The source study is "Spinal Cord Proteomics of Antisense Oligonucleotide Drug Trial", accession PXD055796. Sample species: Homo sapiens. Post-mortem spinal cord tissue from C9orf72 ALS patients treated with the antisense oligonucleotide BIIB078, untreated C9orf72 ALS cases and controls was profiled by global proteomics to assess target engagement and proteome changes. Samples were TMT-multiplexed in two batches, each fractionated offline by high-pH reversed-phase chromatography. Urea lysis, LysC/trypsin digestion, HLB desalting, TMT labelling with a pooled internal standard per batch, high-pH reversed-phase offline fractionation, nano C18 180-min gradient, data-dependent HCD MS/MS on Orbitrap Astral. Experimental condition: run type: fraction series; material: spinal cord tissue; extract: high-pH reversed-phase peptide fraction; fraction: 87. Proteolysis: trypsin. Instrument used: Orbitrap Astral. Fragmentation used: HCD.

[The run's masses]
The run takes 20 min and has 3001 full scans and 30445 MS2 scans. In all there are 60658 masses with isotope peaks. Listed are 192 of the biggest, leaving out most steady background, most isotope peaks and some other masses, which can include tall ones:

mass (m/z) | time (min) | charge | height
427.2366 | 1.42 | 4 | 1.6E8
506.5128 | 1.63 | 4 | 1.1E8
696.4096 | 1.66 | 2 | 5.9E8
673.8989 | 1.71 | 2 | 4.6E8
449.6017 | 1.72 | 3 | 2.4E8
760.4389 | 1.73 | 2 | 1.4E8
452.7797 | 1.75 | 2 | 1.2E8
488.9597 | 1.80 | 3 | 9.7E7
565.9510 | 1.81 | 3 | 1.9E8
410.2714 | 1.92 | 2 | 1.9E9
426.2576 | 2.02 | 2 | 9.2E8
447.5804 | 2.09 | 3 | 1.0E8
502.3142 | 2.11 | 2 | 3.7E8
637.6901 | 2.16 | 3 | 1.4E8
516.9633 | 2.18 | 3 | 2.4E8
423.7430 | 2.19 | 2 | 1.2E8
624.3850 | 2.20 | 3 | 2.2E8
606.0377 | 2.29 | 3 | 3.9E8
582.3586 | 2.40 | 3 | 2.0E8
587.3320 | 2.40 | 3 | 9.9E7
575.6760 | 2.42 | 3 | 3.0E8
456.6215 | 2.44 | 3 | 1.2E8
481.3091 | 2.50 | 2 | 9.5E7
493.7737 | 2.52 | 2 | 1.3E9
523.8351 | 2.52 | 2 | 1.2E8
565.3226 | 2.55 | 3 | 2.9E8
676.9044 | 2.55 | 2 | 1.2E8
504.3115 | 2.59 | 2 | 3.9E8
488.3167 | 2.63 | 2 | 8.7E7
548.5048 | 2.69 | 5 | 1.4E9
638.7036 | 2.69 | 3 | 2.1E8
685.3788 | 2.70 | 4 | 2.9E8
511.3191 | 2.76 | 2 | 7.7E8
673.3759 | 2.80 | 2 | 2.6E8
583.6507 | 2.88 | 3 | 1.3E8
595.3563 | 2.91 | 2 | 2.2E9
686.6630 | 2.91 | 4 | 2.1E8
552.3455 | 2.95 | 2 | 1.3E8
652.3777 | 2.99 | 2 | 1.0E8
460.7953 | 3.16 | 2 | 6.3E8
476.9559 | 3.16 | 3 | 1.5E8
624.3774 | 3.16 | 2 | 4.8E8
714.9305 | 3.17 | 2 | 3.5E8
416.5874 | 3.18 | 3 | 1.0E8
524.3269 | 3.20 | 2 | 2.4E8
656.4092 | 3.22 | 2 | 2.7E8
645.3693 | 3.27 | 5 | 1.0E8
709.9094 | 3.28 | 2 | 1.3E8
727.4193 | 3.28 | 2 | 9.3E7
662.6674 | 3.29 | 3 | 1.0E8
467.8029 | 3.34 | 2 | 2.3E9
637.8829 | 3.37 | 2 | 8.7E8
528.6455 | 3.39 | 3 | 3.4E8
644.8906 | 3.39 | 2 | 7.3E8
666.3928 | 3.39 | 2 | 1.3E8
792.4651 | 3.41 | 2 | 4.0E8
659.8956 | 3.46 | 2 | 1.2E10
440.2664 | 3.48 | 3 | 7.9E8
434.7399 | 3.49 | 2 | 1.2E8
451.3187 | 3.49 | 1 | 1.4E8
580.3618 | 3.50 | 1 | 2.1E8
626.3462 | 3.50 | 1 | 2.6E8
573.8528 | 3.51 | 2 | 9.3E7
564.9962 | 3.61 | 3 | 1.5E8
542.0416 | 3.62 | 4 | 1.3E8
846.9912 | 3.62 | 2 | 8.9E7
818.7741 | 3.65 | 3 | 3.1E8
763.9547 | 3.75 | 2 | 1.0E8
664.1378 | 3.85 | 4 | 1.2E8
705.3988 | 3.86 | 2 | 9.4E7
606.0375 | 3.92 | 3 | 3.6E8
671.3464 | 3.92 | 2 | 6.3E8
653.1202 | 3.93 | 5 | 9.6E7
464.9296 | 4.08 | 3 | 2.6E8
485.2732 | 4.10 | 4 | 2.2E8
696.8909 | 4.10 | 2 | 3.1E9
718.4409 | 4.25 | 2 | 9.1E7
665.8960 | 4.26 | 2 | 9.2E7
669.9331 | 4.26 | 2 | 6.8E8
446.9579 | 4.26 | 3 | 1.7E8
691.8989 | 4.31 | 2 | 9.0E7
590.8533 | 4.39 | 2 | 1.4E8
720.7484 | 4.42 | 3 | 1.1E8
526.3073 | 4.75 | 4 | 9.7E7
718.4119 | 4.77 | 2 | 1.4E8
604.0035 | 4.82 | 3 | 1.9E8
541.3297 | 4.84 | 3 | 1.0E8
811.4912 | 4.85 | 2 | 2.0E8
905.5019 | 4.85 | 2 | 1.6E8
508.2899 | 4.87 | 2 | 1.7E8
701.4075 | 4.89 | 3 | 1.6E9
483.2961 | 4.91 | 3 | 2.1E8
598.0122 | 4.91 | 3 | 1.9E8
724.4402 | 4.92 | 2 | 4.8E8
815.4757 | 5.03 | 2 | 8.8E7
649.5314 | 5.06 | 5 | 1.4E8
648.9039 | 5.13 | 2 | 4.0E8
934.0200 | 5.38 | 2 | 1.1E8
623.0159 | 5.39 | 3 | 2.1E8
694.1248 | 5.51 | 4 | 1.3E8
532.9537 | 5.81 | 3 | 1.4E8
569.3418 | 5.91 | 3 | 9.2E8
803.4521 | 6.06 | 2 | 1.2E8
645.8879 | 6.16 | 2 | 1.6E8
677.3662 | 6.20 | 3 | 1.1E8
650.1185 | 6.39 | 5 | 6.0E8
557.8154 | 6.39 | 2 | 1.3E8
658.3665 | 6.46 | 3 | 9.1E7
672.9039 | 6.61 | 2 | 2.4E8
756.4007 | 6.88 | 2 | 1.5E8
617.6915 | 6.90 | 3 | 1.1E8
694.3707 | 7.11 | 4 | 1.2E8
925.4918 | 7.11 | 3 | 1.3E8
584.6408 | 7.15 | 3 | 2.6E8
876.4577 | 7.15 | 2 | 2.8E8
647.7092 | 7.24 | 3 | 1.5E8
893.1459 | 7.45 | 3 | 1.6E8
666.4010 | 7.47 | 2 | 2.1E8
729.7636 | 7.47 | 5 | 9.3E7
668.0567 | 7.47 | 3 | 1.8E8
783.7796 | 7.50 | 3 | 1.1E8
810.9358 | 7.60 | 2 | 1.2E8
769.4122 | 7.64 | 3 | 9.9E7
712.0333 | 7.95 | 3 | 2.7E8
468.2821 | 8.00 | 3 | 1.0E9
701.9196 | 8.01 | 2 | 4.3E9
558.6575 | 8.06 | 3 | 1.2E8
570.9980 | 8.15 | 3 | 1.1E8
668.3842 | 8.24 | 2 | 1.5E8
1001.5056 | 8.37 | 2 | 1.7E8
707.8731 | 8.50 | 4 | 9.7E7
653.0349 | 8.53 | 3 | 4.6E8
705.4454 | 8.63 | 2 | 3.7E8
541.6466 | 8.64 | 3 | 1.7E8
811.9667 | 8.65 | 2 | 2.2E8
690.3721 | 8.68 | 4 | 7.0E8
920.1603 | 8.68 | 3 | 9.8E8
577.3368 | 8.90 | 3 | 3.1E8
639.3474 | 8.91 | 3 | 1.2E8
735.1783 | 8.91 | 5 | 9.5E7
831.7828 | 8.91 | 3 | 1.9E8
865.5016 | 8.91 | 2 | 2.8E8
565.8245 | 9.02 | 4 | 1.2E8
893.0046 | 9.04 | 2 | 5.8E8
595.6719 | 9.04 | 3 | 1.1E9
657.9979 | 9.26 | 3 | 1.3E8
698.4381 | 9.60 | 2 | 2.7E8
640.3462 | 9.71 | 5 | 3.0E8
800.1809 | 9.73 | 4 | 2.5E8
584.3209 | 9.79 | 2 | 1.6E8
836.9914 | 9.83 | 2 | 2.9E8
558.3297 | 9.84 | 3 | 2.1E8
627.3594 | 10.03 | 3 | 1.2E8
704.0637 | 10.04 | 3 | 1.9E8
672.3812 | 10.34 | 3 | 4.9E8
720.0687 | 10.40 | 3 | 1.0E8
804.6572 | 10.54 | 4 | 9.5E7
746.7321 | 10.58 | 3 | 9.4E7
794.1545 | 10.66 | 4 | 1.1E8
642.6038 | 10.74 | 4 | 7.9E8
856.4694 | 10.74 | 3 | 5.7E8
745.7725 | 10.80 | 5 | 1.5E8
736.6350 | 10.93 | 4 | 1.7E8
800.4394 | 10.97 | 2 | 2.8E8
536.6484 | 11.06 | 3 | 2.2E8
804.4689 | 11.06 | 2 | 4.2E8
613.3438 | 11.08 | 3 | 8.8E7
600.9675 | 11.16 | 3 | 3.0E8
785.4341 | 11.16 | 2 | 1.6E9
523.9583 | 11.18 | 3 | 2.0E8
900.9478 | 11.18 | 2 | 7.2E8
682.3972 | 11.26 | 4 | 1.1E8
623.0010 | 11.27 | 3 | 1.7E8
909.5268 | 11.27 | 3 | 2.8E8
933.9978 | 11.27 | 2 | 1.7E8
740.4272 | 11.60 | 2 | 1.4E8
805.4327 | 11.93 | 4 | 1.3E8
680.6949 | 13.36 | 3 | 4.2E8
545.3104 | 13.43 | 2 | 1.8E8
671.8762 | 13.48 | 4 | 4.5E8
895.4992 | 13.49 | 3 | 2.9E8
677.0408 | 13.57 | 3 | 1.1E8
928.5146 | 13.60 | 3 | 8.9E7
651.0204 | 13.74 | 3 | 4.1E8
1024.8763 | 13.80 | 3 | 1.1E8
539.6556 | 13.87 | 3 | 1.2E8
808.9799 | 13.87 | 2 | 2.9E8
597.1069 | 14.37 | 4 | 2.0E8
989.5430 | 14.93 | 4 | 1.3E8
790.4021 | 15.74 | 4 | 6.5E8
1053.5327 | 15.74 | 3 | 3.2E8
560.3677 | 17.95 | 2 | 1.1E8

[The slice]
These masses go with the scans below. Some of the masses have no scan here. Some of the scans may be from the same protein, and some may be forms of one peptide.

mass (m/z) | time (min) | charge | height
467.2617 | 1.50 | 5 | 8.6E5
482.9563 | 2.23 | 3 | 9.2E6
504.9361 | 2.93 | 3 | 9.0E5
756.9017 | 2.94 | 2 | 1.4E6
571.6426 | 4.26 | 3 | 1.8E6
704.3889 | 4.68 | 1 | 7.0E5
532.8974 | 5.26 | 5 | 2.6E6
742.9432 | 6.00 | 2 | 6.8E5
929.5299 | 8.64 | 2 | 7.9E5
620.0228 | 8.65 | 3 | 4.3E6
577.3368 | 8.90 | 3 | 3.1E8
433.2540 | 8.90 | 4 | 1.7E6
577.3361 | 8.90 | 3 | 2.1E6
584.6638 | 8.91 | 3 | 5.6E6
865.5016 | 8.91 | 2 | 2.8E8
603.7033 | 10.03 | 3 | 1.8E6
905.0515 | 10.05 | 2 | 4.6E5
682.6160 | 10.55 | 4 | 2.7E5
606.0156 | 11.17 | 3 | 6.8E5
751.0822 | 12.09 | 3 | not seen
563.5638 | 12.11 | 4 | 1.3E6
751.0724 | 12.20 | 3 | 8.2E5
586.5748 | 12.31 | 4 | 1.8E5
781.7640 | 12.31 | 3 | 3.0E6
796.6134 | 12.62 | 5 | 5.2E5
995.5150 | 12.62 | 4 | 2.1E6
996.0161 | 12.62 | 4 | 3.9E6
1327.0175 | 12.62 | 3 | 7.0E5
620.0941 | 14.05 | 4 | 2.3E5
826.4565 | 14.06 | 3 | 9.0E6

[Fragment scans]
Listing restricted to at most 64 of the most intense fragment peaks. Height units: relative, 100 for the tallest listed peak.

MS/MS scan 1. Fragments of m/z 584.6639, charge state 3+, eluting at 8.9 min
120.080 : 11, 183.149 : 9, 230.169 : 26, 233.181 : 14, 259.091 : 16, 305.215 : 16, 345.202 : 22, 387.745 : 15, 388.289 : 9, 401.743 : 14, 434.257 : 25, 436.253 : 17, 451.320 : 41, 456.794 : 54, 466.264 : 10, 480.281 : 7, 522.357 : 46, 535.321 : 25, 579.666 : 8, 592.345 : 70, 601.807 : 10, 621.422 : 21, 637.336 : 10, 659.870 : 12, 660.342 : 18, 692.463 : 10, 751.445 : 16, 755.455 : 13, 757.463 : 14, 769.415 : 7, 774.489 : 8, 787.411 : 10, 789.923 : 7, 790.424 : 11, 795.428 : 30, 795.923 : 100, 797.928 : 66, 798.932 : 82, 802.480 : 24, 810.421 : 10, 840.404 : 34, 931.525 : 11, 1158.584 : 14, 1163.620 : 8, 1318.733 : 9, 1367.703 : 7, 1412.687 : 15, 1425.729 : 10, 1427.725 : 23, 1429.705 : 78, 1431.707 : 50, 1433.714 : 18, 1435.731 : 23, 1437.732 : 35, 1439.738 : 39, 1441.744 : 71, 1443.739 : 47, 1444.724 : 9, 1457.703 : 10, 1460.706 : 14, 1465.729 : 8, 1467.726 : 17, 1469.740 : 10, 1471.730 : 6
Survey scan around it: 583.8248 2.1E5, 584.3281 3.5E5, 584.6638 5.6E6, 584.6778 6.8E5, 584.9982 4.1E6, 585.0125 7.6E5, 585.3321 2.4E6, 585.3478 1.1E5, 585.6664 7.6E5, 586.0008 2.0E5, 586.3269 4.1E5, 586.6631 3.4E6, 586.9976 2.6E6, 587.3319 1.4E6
Rank 1: none found

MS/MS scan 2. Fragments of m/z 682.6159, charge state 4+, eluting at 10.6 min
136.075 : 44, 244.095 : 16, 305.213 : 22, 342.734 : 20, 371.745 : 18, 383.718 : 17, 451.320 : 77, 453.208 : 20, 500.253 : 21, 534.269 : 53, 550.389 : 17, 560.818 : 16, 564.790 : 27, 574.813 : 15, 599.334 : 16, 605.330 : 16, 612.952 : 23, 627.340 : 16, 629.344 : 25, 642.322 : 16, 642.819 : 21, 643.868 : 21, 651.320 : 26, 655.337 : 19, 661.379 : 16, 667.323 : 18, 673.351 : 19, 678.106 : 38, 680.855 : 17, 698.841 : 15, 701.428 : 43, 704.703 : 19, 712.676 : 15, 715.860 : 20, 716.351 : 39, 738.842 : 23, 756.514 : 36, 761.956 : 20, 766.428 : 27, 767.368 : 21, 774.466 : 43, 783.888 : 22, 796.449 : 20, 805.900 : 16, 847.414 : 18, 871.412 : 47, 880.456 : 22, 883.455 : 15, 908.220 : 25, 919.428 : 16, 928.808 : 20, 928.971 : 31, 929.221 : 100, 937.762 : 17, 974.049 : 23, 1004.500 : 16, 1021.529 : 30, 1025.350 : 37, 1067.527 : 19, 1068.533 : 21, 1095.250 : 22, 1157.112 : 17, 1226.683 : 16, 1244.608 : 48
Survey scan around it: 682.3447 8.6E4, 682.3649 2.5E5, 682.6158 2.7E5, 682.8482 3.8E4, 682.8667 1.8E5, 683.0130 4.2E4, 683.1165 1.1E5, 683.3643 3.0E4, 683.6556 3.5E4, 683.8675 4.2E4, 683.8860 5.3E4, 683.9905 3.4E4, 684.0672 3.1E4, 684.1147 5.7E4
Rank 1: [TMTpro]-DEM[Oxidation]ARHLQEYQDLLNVK[TMTpro] isolated at M+1 (less likely)
Source protein: Glial fibrillary acidic protein (GFAP, P14136), if the peptide is right
Fragment assignments: imm(Y) = 136.08; tag ion = 305.21; y(1) = 451.32; y(2) = 550.39; b(12)³⁺ = 612.95; b(8)-H2O²⁺ = 642.32; b(8)-NH3²⁺ = 642.82; p-NH3⁴⁺ = 678.11; b(9)²⁺ = 715.86; b(4) = 767.37

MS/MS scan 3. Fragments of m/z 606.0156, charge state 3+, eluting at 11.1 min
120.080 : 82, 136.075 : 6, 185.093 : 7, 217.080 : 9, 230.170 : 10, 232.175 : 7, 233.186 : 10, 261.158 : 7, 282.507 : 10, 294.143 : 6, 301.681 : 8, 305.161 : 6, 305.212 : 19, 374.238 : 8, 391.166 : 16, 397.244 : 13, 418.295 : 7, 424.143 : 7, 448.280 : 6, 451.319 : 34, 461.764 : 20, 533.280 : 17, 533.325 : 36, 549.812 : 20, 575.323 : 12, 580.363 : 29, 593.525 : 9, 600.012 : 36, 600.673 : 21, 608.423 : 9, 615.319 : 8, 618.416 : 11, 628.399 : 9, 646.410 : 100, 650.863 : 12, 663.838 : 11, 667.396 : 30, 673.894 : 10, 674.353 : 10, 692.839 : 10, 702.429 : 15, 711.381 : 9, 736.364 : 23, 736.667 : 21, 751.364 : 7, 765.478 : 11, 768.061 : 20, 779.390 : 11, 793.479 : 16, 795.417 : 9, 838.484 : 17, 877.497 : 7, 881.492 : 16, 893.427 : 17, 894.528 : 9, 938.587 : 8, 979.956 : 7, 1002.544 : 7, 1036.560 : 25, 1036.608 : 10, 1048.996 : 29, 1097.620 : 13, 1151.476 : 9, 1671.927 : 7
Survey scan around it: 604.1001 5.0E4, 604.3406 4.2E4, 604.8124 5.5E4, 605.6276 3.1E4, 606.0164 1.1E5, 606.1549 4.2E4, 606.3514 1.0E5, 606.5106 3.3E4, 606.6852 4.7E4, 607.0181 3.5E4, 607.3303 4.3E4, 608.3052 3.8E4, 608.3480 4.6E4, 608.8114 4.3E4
Rank 1: [TMTpro]-VELFENLSEK[TMTpro] (almost certain)
Source protein: Dystonin (DST, Q03001)
Fragment assignments: imm(F) = 120.08; int SE = 217.08; int LF = 261.16; tag ion = 305.21; y(1) = 451.32; b(2) = 533.33; y(2) = 580.36; p-H2O³⁺ = 600.01; a(3) = 618.42; b(3)-H2O = 628.40; b(3) = 646.41; y(3) = 667.40; a(4) = 765.48; b(4) = 793.48; y(5)-NH3 = 877.50; y(5) = 894.53; b(6) = 1036.56

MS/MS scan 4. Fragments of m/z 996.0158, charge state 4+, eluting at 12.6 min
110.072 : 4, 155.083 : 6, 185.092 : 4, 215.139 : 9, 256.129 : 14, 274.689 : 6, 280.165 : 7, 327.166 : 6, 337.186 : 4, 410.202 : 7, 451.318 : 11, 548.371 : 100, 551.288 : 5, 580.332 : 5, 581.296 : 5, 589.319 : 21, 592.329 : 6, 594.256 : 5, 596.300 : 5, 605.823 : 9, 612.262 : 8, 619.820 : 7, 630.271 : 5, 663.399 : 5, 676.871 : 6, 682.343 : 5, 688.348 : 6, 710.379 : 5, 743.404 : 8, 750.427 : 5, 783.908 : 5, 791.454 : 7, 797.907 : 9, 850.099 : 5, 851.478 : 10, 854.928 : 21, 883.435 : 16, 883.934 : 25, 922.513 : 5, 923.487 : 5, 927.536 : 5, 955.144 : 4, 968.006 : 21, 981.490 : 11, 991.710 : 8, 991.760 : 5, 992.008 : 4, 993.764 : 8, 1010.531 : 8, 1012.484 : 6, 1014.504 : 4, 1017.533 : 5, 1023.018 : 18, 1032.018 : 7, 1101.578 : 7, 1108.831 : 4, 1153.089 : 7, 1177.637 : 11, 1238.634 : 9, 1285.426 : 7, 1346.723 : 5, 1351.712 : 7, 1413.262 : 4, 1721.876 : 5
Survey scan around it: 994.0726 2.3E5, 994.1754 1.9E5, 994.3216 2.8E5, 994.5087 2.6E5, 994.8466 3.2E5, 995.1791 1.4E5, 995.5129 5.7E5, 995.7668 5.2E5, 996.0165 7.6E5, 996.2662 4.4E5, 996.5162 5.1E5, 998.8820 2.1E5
Rank 1: [TMTpro]-FGAYMQVHIQNDGPVTIELESPAPGTATSDPK[TMTpro] isolated at M+2 (almost certain)
Source protein: D-aminoacyl-tRNA deacylase 1 (DTD1, Q8TEA8)
Fragment assignments: imm(H) = 110.07; int GP = 155.08; int SP = 185.09; int TI = 215.14; int SPA = 256.13; y(2)²⁺ = 274.69; int APGT = 327.17; y(1) = 451.32; y(2) = 548.37; y(9)²⁺ = 589.32; b(8)²⁺ = 619.82; y(3) = 663.40; b(4) = 743.40; y(4) = 750.43; y(5) = 851.48; b(12)²⁺ = 854.93; b(13)²⁺ = 883.44; b(13)²⁺+i = 883.93; y(6) = 922.51; b(15)²⁺ = 981.49; b(16)-H2O²⁺ = 1023.02; b(16)²⁺ = 1032.02; b(7) = 1101.58; b(18)²⁺ = 1153.09; y(9) = 1177.64; b(8) = 1238.63; b(9) = 1351.71

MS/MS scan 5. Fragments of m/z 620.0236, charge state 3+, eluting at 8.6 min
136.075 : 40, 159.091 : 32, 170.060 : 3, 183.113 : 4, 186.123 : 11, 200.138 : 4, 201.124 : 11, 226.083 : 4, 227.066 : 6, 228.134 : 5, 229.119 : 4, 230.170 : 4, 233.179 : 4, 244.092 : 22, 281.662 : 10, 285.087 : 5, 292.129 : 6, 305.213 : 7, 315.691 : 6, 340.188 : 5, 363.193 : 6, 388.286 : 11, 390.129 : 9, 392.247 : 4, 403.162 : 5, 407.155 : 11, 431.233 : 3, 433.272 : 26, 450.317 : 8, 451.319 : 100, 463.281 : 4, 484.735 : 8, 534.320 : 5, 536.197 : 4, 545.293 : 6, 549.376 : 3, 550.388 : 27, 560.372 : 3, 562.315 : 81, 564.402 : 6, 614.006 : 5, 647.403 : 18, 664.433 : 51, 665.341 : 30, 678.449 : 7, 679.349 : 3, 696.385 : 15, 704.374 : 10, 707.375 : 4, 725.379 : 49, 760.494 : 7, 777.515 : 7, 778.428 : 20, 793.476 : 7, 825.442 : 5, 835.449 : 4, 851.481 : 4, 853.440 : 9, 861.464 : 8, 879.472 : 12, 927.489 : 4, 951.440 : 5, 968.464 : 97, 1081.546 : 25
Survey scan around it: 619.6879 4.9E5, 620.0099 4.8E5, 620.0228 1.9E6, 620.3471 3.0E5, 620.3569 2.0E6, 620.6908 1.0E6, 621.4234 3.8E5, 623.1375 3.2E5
Rank 1: [TMTpro]-QEYQDLLNVK[TMTpro] (almost certain)
Source protein: Glial fibrillary acidic protein (GFAP, P14136)
Fragment assignments: imm(Y) = 136.08; int LN-CO = 200.14; int DL-CO = 201.12; int LN = 228.13; int DL = 229.12; int QD = 244.09; int YQ = 292.13; tag ion = 305.21; int YQD = 407.16; b(1) = 433.27; y(1) = 451.32; a(2) = 534.32; int EYQD = 536.20; b(2)-NH3 = 545.29; y(2) = 550.39; b(2) = 562.32; y(3)-NH3 = 647.40; y(3) = 664.43; b(3)-H2O = 707.38; b(3) = 725.38; y(4)-NH3 = 760.49; y(4) = 777.52; a(4) = 825.44; b(4) = 853.44; b(5)-NH3 = 951.44; b(5) = 968.46; b(6) = 1081.55

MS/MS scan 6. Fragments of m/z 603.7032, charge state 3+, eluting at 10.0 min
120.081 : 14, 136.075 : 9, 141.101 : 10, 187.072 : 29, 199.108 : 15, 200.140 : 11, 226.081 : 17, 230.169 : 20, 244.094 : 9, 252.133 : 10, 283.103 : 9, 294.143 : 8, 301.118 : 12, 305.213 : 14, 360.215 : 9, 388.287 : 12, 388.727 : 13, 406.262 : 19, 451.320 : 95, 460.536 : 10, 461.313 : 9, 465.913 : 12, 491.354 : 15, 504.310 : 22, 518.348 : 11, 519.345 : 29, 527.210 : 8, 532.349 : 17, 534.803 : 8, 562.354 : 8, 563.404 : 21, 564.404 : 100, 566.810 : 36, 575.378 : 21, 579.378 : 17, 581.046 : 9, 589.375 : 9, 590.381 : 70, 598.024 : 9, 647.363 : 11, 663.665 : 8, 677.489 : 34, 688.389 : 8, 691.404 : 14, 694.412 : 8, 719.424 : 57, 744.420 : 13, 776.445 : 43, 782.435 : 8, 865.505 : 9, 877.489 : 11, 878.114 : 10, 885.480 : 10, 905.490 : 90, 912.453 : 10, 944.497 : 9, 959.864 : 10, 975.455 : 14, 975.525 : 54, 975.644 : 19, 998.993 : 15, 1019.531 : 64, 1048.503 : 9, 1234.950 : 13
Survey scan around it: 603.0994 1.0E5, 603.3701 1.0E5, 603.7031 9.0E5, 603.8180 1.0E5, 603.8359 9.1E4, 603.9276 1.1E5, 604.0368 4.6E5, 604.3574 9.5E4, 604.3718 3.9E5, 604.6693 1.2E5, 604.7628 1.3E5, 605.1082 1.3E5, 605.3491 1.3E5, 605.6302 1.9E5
Rank 1: [TMTpro]-TIAEGENLLLK[TMTpro] (almost certain)
Source protein: Dystonin (DST, Q03001)
Fragment assignments: int EG = 187.07; int EN-H2O = 226.08; int EN = 244.09; tag ion = 305.21; b(1) = 406.26; y(1) = 451.32; a(2) = 491.35; b(2) = 519.35; y(2) = 564.40; b(3) = 590.38; p-NH3³⁺ = 598.02; y(3) = 677.49; b(4) = 719.42; b(5) = 776.45; a(6) = 877.49; b(6) = 905.49; b(7) = 1019.53

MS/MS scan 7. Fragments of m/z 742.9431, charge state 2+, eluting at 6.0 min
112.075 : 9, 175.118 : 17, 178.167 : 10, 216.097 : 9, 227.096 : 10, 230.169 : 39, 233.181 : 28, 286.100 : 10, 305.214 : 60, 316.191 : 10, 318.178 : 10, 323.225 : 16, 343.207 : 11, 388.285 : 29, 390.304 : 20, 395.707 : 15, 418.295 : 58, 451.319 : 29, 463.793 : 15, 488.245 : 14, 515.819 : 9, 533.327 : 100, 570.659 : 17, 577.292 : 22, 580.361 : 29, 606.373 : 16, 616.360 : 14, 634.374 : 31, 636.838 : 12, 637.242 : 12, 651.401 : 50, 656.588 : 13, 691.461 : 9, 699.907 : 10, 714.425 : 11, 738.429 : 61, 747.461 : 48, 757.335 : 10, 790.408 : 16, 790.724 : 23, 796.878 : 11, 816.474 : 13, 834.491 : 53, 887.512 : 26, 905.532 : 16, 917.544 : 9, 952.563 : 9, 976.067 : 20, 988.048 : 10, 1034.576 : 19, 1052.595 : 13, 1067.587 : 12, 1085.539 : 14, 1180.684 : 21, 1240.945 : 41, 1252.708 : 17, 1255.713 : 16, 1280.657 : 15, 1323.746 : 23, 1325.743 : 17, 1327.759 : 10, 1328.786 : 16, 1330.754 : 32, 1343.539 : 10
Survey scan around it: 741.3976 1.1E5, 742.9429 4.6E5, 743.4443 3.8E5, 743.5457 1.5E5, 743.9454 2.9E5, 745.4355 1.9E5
Rank 1: [TMTpro]-LDTLSAEK[TMTpro] (almost certain)
Source protein: Huntingtin-interacting protein 1-related protein (HIP1R, O75146)
Fragment assignments: tag ion = 305.21; a(1) = 390.30; b(1) = 418.30; y(1) = 451.32; b(2) = 533.33; y(2) = 580.36; a(3) = 606.37; b(3)-H2O = 616.36; b(3) = 634.37; y(3) = 651.40; y(4) = 738.43; b(4) = 747.46; b(5)-H2O = 816.47; b(5) = 834.49; b(6)-H2O = 887.51; b(6) = 905.53; y(6) = 952.56; b(7) = 1034.58; y(7) = 1067.59

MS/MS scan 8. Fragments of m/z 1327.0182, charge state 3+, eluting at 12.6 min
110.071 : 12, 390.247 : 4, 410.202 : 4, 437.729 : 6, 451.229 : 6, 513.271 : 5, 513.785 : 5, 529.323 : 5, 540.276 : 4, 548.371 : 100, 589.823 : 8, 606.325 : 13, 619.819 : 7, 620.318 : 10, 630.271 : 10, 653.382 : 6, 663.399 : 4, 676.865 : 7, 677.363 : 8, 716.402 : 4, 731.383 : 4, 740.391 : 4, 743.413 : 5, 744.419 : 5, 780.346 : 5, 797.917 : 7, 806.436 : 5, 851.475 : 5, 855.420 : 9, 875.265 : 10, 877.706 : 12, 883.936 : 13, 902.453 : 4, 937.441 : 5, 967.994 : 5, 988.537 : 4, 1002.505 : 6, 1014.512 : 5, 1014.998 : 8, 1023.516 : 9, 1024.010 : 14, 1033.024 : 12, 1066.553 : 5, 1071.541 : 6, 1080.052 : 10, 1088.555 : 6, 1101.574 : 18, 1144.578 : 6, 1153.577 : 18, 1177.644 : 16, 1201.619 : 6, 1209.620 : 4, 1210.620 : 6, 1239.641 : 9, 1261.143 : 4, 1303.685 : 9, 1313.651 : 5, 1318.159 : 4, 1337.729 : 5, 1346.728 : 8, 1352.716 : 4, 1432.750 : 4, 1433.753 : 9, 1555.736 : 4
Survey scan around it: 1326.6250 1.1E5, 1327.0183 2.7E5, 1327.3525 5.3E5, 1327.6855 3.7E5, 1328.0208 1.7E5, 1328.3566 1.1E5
Rank 1: [TMTpro]-FGAYMQVHIQNDGPVTIELESPAPGTATSDPK[TMTpro] (highly likely)
Source protein: D-aminoacyl-tRNA deacylase 1 (DTD1, Q8TEA8)
Fragment assignments: imm(H) = 110.07; y(2) = 548.37; b(8)²⁺ = 619.82; b(8)²⁺+i = 620.32; int PVTIEL = 653.38; y(3) = 663.40; b(10)-H2O²⁺ = 731.38; b(10)²⁺ = 740.39; b(4) = 743.41; y(5) = 851.48; y(15)²⁺ = 902.45; b(6) = 1002.51; b(16)-NH3²⁺ = 1023.52; b(16)-NH3²⁺+i = 1024.01; b(17)-NH3²⁺ = 1080.05; b(17)²⁺ = 1088.56; b(7) = 1101.57; b(18)-NH3²⁺ = 1144.58; y(9) = 1177.64; b(19)²⁺ = 1209.62; y(12) = 1432.75

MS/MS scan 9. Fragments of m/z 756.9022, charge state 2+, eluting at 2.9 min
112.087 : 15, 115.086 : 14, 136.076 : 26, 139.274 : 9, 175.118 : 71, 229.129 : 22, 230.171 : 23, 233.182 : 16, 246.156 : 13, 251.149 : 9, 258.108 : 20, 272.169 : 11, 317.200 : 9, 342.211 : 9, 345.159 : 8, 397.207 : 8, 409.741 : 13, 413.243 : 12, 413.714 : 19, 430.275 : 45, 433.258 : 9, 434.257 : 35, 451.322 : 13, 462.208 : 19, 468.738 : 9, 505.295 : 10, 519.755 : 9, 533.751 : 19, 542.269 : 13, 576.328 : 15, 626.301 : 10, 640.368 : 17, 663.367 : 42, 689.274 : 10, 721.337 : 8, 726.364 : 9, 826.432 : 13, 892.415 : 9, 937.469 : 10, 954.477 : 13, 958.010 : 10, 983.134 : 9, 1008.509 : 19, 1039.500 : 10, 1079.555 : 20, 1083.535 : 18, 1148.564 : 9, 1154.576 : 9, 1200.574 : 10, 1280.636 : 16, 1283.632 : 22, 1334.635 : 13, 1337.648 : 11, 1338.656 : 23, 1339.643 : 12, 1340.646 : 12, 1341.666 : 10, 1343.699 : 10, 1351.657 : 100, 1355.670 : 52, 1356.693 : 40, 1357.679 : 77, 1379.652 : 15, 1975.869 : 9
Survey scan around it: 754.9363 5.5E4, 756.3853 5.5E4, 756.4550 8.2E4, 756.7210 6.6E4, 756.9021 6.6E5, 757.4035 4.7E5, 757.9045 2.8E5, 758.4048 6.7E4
Rank 1: [TMTpro]-EAASYQEALAR (almost certain)
Source protein: Glial fibrillary acidic protein (GFAP, P14136)
Fragment assignments: imm(R-NH3) = 112.09; imm(Y) = 136.08; y(1) = 175.12; y(2)-NH3 = 229.13; y(2) = 246.16; y(3)-NH3 = 342.21; y(4)-NH3 = 413.24; y(4) = 430.28; b(1) = 434.26; b(2) = 505.30; b(3) = 576.33; b(4) = 663.37; b(5) = 826.43; y(8) = 937.47; b(6) = 954.48; y(9) = 1008.51; y(10) = 1079.56; b(7) = 1083.54; b(8) = 1154.58

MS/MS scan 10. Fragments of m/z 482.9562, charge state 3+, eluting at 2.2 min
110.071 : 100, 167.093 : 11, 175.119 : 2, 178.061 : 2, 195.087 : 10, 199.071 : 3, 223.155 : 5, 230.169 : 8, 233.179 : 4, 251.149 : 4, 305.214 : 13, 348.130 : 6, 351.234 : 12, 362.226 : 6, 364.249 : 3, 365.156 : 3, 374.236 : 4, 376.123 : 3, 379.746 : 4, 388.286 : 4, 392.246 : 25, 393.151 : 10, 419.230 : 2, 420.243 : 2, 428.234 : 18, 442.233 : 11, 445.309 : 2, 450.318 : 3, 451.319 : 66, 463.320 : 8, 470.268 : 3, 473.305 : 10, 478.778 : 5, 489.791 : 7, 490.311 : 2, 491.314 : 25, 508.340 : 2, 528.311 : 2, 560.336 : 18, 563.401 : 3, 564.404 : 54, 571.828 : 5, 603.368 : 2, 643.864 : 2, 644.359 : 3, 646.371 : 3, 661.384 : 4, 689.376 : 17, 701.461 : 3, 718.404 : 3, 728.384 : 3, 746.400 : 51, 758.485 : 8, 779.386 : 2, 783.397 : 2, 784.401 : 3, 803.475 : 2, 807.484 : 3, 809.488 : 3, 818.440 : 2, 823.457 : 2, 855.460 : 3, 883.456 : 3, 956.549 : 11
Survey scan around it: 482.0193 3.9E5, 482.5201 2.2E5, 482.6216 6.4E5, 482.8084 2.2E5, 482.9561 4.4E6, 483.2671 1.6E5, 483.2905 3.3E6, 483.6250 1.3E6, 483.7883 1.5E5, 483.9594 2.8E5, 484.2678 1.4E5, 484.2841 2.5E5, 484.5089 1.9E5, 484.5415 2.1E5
Rank 1: [TMTpro]-SVS[Dehydrated]EGHLK[TMTpro] (more likely than not); [TMTpro]-SVSE[Dehydrated]GHLK[TMTpro] (less likely)
The peaks do not settle the modification site.
Source protein: Glial fibrillary acidic protein (GFAP, P14136)
Fragment assignments under the best match: imm(H) = 110.07; int GH-CO = 167.09; int GH = 195.09; int S[Dehydrated]E = 199.07; int HL-CO = 223.16; int HL = 251.15; tag ion = 305.21; y(3)²⁺ = 351.23; a(1) = 364.25; y(4)²⁺ = 379.75; b(1) = 392.25; int S[Dehydrated]EGH = 393.15; b(6)²⁺ = 442.23; y(1) = 451.32; a(2) = 463.32; y(6)-NH3²⁺ = 470.27; b(2)-H2O = 473.31; y(6)²⁺ = 478.78; b(2) = 491.31; y(7)²⁺ = 528.31; b(3) = 560.34; y(2) = 564.40; a(4) = 661.38; b(4) = 689.38; y(3) = 701.46; a(5) = 718.40; b(5)-H2O = 728.38; b(5) = 746.40; y(4) = 758.49; a(6) = 855.46; b(6) = 883.46; y(6) = 956.55

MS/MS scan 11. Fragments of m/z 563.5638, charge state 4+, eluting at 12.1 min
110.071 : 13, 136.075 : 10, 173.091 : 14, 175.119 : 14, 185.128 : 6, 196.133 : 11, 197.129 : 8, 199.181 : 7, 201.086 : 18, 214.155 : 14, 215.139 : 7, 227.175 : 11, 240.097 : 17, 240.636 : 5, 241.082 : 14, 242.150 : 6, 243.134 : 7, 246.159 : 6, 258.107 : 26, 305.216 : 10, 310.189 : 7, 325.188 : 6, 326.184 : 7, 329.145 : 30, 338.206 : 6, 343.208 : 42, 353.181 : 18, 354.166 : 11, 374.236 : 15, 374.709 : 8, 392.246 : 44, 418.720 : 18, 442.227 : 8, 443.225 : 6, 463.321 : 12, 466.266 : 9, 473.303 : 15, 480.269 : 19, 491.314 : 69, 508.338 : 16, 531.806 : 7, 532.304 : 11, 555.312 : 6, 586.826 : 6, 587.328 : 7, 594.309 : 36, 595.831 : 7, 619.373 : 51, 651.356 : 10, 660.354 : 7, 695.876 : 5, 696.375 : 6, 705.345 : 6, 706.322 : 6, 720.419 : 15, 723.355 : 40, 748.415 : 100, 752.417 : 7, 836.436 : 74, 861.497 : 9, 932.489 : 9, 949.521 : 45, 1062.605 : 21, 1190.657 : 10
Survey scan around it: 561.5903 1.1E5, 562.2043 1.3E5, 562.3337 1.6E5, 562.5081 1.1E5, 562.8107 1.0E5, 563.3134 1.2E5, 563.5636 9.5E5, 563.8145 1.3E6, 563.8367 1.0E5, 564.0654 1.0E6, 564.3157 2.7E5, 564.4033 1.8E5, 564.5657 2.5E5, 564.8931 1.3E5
Rank 1: [TMTpro]-SVQEIAEQLLLENHPAR (almost certain)
Source protein: Dystonin (DST, Q03001)
Fragment assignments: imm(H) = 110.07; int AE-CO = 173.09; y(1) = 175.12; int IA = 185.13; int LL-CO = 199.18; int AE = 201.09; int QL-CO = 214.16; int EI-CO = 215.14; int LL = 227.18; int QE-H2O = 240.10; y(4)²⁺ = 240.64; int QL = 242.15; int EI = 243.13; y(2) = 246.16; int QE = 258.11; tag ion = 305.22; y(3)-NH3 = 326.18; int AEQ = 329.15; y(3) = 343.21; b(1) = 392.25; y(7)²⁺ = 418.72; int QEIA = 442.23; a(2) = 463.32; b(2)-H2O = 473.30; y(4) = 480.27; b(2) = 491.31; y(9)²⁺ = 531.81; y(10)-H2O²⁺ = 586.83; y(10)-NH3²⁺ = 587.33; y(5) = 594.31; y(10)²⁺ = 595.83; b(3) = 619.37; y(11)-H2O²⁺ = 651.36; y(11)²⁺ = 660.35; y(12)²⁺ = 695.88; y(12)²⁺+i = 696.38; y(6)-H2O = 705.35; y(6)-NH3 = 706.32; a(4) = 720.42; y(6) = 723.36; b(4) = 748.42; y(13)²⁺ = 752.42; y(7) = 836.44; b(5) = 861.50; y(8)-NH3 = 932.49; y(8) = 949.52; y(9) = 1062.61; y(10) = 1190.66

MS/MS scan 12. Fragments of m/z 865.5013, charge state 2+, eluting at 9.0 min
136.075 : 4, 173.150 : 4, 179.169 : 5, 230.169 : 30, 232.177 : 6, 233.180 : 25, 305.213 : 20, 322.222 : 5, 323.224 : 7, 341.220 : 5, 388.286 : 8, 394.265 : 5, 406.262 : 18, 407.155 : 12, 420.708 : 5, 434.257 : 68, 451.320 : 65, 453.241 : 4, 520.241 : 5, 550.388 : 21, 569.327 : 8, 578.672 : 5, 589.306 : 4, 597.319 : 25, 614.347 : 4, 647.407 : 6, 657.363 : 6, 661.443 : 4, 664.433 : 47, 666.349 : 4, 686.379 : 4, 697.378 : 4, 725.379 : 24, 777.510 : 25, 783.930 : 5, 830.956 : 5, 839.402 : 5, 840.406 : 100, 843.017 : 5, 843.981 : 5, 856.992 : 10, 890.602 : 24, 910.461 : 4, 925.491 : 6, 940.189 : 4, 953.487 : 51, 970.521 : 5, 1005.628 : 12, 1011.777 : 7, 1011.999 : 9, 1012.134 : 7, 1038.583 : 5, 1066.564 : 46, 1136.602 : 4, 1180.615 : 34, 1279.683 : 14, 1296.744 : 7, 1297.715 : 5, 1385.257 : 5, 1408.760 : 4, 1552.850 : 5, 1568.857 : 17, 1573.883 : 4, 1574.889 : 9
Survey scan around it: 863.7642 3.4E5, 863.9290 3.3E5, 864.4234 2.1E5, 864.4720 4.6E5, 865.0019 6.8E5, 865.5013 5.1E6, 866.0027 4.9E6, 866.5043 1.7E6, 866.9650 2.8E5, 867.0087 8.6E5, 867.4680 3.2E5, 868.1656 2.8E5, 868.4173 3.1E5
Compared with scan 5, this peptide measures about 128.06 Da lighter. Shared peaks include scan 5's y(1), y(2), y(3) and y(4). Moved by the same mass: scan 5's b(2) to 434.26 (b(1) here), b(3) to 597.32 (b(2) here), b(4) to 725.38 (b(3) here), b(5) to 840.41 (b(4) here), b(6) to 953.49 (b(5) here).
Rank 1: [TMTpro]-EYQDLLNVK[TMTpro] (almost certain)
Source protein: Glial fibrillary acidic protein (GFAP, P14136) (or a close relative)
Fragment assignments: imm(Y) = 136.08; tag ion = 305.21; int LLN = 341.22; a(1) = 406.26; int YQD = 407.16; b(1) = 434.26; y(1) = 451.32; int YQDL = 520.24; y(2) = 550.39; a(2) = 569.33; b(2) = 597.32; y(3)-NH3 = 647.41; y(3) = 664.43; a(3) = 697.38; b(3) = 725.38; y(4) = 777.51; b(4) = 840.41; p-NH3²⁺ = 856.99; y(5) = 890.60; a(5) = 925.49; b(5) = 953.49; y(6) = 1005.63; a(6) = 1038.58; b(6) = 1066.56; b(7) = 1180.62; b(8) = 1279.68; y(8) = 1296.74

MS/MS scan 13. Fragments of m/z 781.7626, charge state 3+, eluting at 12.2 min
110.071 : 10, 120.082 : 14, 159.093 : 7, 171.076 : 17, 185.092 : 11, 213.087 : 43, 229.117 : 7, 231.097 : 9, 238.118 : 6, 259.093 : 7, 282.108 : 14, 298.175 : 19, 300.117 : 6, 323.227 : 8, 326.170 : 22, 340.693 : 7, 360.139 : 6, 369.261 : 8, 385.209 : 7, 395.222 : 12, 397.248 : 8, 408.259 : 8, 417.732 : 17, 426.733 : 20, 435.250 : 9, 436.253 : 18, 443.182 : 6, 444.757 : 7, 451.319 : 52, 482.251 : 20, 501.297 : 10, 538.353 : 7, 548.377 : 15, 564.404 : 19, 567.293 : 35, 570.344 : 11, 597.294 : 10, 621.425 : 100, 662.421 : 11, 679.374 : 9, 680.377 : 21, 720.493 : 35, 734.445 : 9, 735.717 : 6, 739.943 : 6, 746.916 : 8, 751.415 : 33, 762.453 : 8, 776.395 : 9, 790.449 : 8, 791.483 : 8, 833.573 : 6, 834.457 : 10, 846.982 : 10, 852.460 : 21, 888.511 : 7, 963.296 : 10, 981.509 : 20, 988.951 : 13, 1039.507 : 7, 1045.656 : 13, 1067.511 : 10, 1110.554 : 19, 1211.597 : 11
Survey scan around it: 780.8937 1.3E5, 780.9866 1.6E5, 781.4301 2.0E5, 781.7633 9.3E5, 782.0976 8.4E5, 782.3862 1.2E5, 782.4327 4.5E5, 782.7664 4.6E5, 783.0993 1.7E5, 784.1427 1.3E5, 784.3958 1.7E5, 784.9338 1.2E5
Rank 1: [TMTpro]-MMLATEETSPDLVGIK[TMTpro] (almost certain)
Source protein: Dystonin (DST, Q03001)
Fragment assignments: int SP = 185.09; int PD = 213.09; int DL = 229.12; int TE = 231.10; int EE = 259.09; int SPD-H2O = 282.11; int SPD = 300.12; int PDL = 326.17; int TEE = 360.14; int DLVG = 385.21; a(1) = 408.26; b(1) = 436.25; y(1) = 451.32; y(2) = 564.40; b(2) = 567.29; y(3) = 621.43; b(3) = 680.38; y(4) = 720.49; b(4) = 751.42; y(5) = 833.57; b(5)-H2O = 834.46; b(5) = 852.46; b(6) = 981.51; y(7) = 1045.66; b(7) = 1110.55; b(8) = 1211.60

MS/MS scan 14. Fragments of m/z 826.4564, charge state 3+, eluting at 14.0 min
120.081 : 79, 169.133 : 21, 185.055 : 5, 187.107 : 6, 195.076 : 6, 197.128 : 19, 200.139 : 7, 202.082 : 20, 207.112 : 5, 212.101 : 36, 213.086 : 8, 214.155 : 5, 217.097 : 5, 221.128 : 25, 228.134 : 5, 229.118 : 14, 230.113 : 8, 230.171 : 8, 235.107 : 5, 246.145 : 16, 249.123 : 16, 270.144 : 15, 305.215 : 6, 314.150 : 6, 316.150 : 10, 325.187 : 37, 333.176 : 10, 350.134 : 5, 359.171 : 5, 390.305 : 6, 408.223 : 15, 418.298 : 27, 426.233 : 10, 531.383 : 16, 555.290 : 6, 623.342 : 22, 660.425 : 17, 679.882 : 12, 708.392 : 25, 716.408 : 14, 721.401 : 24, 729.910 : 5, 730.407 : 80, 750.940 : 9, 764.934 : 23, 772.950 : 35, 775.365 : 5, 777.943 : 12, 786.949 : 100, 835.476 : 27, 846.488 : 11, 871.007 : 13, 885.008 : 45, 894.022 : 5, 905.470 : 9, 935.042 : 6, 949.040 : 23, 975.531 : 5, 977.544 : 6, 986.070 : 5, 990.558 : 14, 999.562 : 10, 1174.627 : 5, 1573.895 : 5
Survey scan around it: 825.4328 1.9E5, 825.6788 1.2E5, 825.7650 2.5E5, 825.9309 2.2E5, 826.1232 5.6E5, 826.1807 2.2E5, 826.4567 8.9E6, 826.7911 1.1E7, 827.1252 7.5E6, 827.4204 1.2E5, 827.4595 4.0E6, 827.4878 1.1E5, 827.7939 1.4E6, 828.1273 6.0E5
Rank 1: [TMTpro]-LLEGEENRITIPVQTFSNL (almost certain)
Source protein: Glial fibrillary acidic protein (GFAP, P14136)
Fragment assignments: imm(F) = 120.08; int PV-CO = 169.13; int PV = 197.13; int SN = 202.08; int FS-CO = 207.11; int QT-H2O = 212.10; int FS-H2O = 217.10; int TF-CO = 221.13; y(2)-H2O = 228.13; y(2)-NH3 = 229.12; int QT = 230.11; int FS = 235.11; y(2) = 246.15; int TF = 249.12; tag ion = 305.22; y(3)-NH3 = 316.15; int PVQ = 325.19; y(3) = 333.18; a(1) = 390.31; b(1) = 418.30; int PVQT = 426.23; b(2) = 531.38; b(8)²⁺ = 623.34; b(3) = 660.43; b(9)²⁺ = 679.88; b(10)-H2O²⁺ = 721.40; b(10)²⁺ = 730.41; b(11)-H2O²⁺ = 777.94; b(11)²⁺ = 786.95; b(12)²⁺ = 835.48; b(5) = 846.49; b(13)²⁺ = 885.01; y(8) = 905.47; b(14)²⁺ = 949.04; b(6) = 975.53; b(15)-H2O²⁺ = 990.56; b(15)²⁺ = 999.56

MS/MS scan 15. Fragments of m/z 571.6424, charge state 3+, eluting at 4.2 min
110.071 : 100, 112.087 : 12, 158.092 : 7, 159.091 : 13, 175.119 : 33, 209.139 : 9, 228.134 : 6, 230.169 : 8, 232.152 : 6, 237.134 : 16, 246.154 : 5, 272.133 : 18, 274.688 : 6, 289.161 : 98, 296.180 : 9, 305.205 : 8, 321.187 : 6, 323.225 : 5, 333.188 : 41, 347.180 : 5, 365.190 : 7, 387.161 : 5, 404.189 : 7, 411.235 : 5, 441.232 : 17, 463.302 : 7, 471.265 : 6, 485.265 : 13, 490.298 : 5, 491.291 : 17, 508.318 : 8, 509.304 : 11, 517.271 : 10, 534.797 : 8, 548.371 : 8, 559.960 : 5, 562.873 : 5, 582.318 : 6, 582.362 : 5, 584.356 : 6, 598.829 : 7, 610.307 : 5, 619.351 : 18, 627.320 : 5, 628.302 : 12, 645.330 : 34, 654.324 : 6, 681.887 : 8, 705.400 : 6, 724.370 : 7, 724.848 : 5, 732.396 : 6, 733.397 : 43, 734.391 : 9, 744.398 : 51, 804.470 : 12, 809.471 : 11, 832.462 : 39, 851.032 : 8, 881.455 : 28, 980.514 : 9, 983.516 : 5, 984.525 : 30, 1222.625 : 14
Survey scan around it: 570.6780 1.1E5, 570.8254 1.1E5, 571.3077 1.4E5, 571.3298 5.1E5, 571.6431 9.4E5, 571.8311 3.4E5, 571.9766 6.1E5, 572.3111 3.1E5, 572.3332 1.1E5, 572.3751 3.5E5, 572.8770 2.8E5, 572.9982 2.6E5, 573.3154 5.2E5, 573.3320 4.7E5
Rank 1: [TMTpro]-WQNVHVQIDNR (almost certain)
Source protein: Dystonin (DST, Q03001)
Fragment assignments: imm(H) = 110.07; imm(R-NH3) = 112.09; y(1)-NH3 = 158.09; imm(W) = 159.09; y(1) = 175.12; int VH-CO = 209.14; int VQ = 228.13; int VH = 237.13; y(2)-NH3 = 272.13; y(2) = 289.16; int HVQ = 365.19; y(3)-NH3 = 387.16; y(3) = 404.19; y(7)²⁺ = 441.23; a(1) = 463.30; b(5)²⁺ = 485.27; b(1) = 491.29; y(4) = 517.27; b(6)²⁺ = 534.80; b(7)²⁺ = 598.83; b(2) = 619.35; y(5)-H2O = 627.32; y(5)-NH3 = 628.30; y(5) = 645.33; a(3) = 705.40; b(3) = 733.40; y(6) = 744.40; a(4) = 804.47; b(4) = 832.46; y(7) = 881.46; y(10) = 1222.63

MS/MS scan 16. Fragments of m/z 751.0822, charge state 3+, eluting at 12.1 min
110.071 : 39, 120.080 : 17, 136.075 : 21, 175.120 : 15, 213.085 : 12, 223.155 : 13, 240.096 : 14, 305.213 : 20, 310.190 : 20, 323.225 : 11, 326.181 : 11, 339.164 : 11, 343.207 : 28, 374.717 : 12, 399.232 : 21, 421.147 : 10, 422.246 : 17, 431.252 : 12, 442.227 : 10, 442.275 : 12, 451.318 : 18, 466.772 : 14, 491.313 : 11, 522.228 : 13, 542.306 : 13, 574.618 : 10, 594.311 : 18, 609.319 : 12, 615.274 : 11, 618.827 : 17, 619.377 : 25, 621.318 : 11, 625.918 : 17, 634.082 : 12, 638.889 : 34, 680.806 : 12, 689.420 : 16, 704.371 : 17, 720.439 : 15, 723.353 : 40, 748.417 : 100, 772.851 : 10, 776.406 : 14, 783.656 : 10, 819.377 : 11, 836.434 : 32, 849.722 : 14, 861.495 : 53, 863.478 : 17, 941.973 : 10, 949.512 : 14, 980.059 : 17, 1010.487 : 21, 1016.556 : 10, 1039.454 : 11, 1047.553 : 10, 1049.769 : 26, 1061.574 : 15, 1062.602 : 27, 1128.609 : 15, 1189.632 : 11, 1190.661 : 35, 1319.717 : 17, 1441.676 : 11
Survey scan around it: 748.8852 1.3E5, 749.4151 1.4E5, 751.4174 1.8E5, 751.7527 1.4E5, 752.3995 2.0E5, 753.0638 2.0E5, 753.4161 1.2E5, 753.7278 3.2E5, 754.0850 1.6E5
Same neutral mass as scan 11, in a different charge state and at about the same time. Shared peaks include that scan's y(1), y(3), y(5), y(6), y(7), y(8), y(9) and y(10).
Rank 1: [TMTpro]-SVQEIAEQLLLENHPAR (almost certain)
Source protein: Dystonin (DST, Q03001)
Fragment assignments: imm(H) = 110.07; y(1) = 175.12; tag ion = 305.21; y(3)-NH3 = 326.18; y(3) = 343.21; int QEIA = 442.23; b(2) = 491.31; y(5) = 594.31; b(3) = 619.38; y(6) = 723.35; b(4) = 748.42; y(7) = 836.43; b(5) = 861.50; y(8) = 949.51; b(7) = 1061.57; y(9) = 1062.60; b(8) = 1189.63; y(10) = 1190.66; y(11) = 1319.72

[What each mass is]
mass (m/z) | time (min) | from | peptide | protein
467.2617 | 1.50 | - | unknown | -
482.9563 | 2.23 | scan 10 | [TMTpro]-SVS[Dehydrated]EGHLK[TMTpro] (site uncertain) | GFAP
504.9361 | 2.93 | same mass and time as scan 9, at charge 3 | [TMTpro]-EAASYQEALAR | GFAP
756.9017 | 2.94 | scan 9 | [TMTpro]-EAASYQEALAR | GFAP
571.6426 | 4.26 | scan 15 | [TMTpro]-WQNVHVQIDNR | DST
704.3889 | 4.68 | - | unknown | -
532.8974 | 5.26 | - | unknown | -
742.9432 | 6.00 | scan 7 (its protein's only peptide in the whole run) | [TMTpro]-LDTLSAEK[TMTpro] | HIP1R (rests on one peptide)
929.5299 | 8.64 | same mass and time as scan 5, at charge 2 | [TMTpro]-QEYQDLLNVK[TMTpro] | GFAP
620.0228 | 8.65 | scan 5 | [TMTpro]-QEYQDLLNVK[TMTpro] | GFAP
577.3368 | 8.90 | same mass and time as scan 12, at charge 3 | [TMTpro]-EYQDLLNVK[TMTpro] | GFAP (or a close relative)
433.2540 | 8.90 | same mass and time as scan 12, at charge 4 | [TMTpro]-EYQDLLNVK[TMTpro] | GFAP (or a close relative)
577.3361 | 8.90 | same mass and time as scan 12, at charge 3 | [TMTpro]-EYQDLLNVK[TMTpro] | GFAP (or a close relative)
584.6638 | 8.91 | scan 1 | unknown | -
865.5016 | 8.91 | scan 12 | [TMTpro]-EYQDLLNVK[TMTpro] | GFAP (or a close relative)
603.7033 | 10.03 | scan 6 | [TMTpro]-TIAEGENLLLK[TMTpro] | DST
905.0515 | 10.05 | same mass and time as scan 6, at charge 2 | [TMTpro]-TIAEGENLLLK[TMTpro] | DST
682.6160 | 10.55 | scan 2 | [TMTpro]-DEM[Oxidation]ARHLQEYQDLLNVK[TMTpro] isolated at M+1 (only a guess) | GFAP, if the peptide is right
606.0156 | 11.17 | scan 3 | [TMTpro]-VELFENLSEK[TMTpro] | DST
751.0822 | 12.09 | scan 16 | [TMTpro]-SVQEIAEQLLLENHPAR | DST
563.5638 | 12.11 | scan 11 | [TMTpro]-SVQEIAEQLLLENHPAR | DST
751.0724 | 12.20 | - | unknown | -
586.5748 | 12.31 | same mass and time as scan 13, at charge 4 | [TMTpro]-MMLATEETSPDLVGIK[TMTpro] | DST
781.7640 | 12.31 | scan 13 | [TMTpro]-MMLATEETSPDLVGIK[TMTpro] | DST
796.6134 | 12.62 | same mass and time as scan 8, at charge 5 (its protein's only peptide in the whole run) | [TMTpro]-FGAYMQVHIQNDGPVTIELESPAPGTATSDPK[TMTpro] | DTD1 (rests on one peptide)
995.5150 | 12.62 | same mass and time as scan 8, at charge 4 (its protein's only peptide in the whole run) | [TMTpro]-FGAYMQVHIQNDGPVTIELESPAPGTATSDPK[TMTpro] | DTD1 (rests on one peptide)
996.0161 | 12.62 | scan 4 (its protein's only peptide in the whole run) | [TMTpro]-FGAYMQVHIQNDGPVTIELESPAPGTATSDPK[TMTpro] isolated at M+2 | DTD1 (rests on one peptide)
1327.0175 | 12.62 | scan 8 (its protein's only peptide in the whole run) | [TMTpro]-FGAYMQVHIQNDGPVTIELESPAPGTATSDPK[TMTpro] | DTD1 (rests on one peptide)
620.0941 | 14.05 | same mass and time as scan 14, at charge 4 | [TMTpro]-LLEGEENRITIPVQTFSNL | GFAP
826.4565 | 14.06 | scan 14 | [TMTpro]-LLEGEENRITIPVQTFSNL | GFAP

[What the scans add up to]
- Scans 3, 6, 11, 13, 15 and 16: 5 peptides of Dystonin (DST, Q03001). These scans cover residues 757-773, 1271-1281, 4268-4277, 4906-4916 and 5237-5252 of its 7570 residues.
- Scans 5, 9, 10, 12 and 14: 5 peptides of Glial fibrillary acidic protein (GFAP, P14136). These scans cover residues 320-330, 347-356, 369-387 and 398-405 of its 432 residues. 1 of the peptides could also come from a close relative. Scan 2 may belong here too.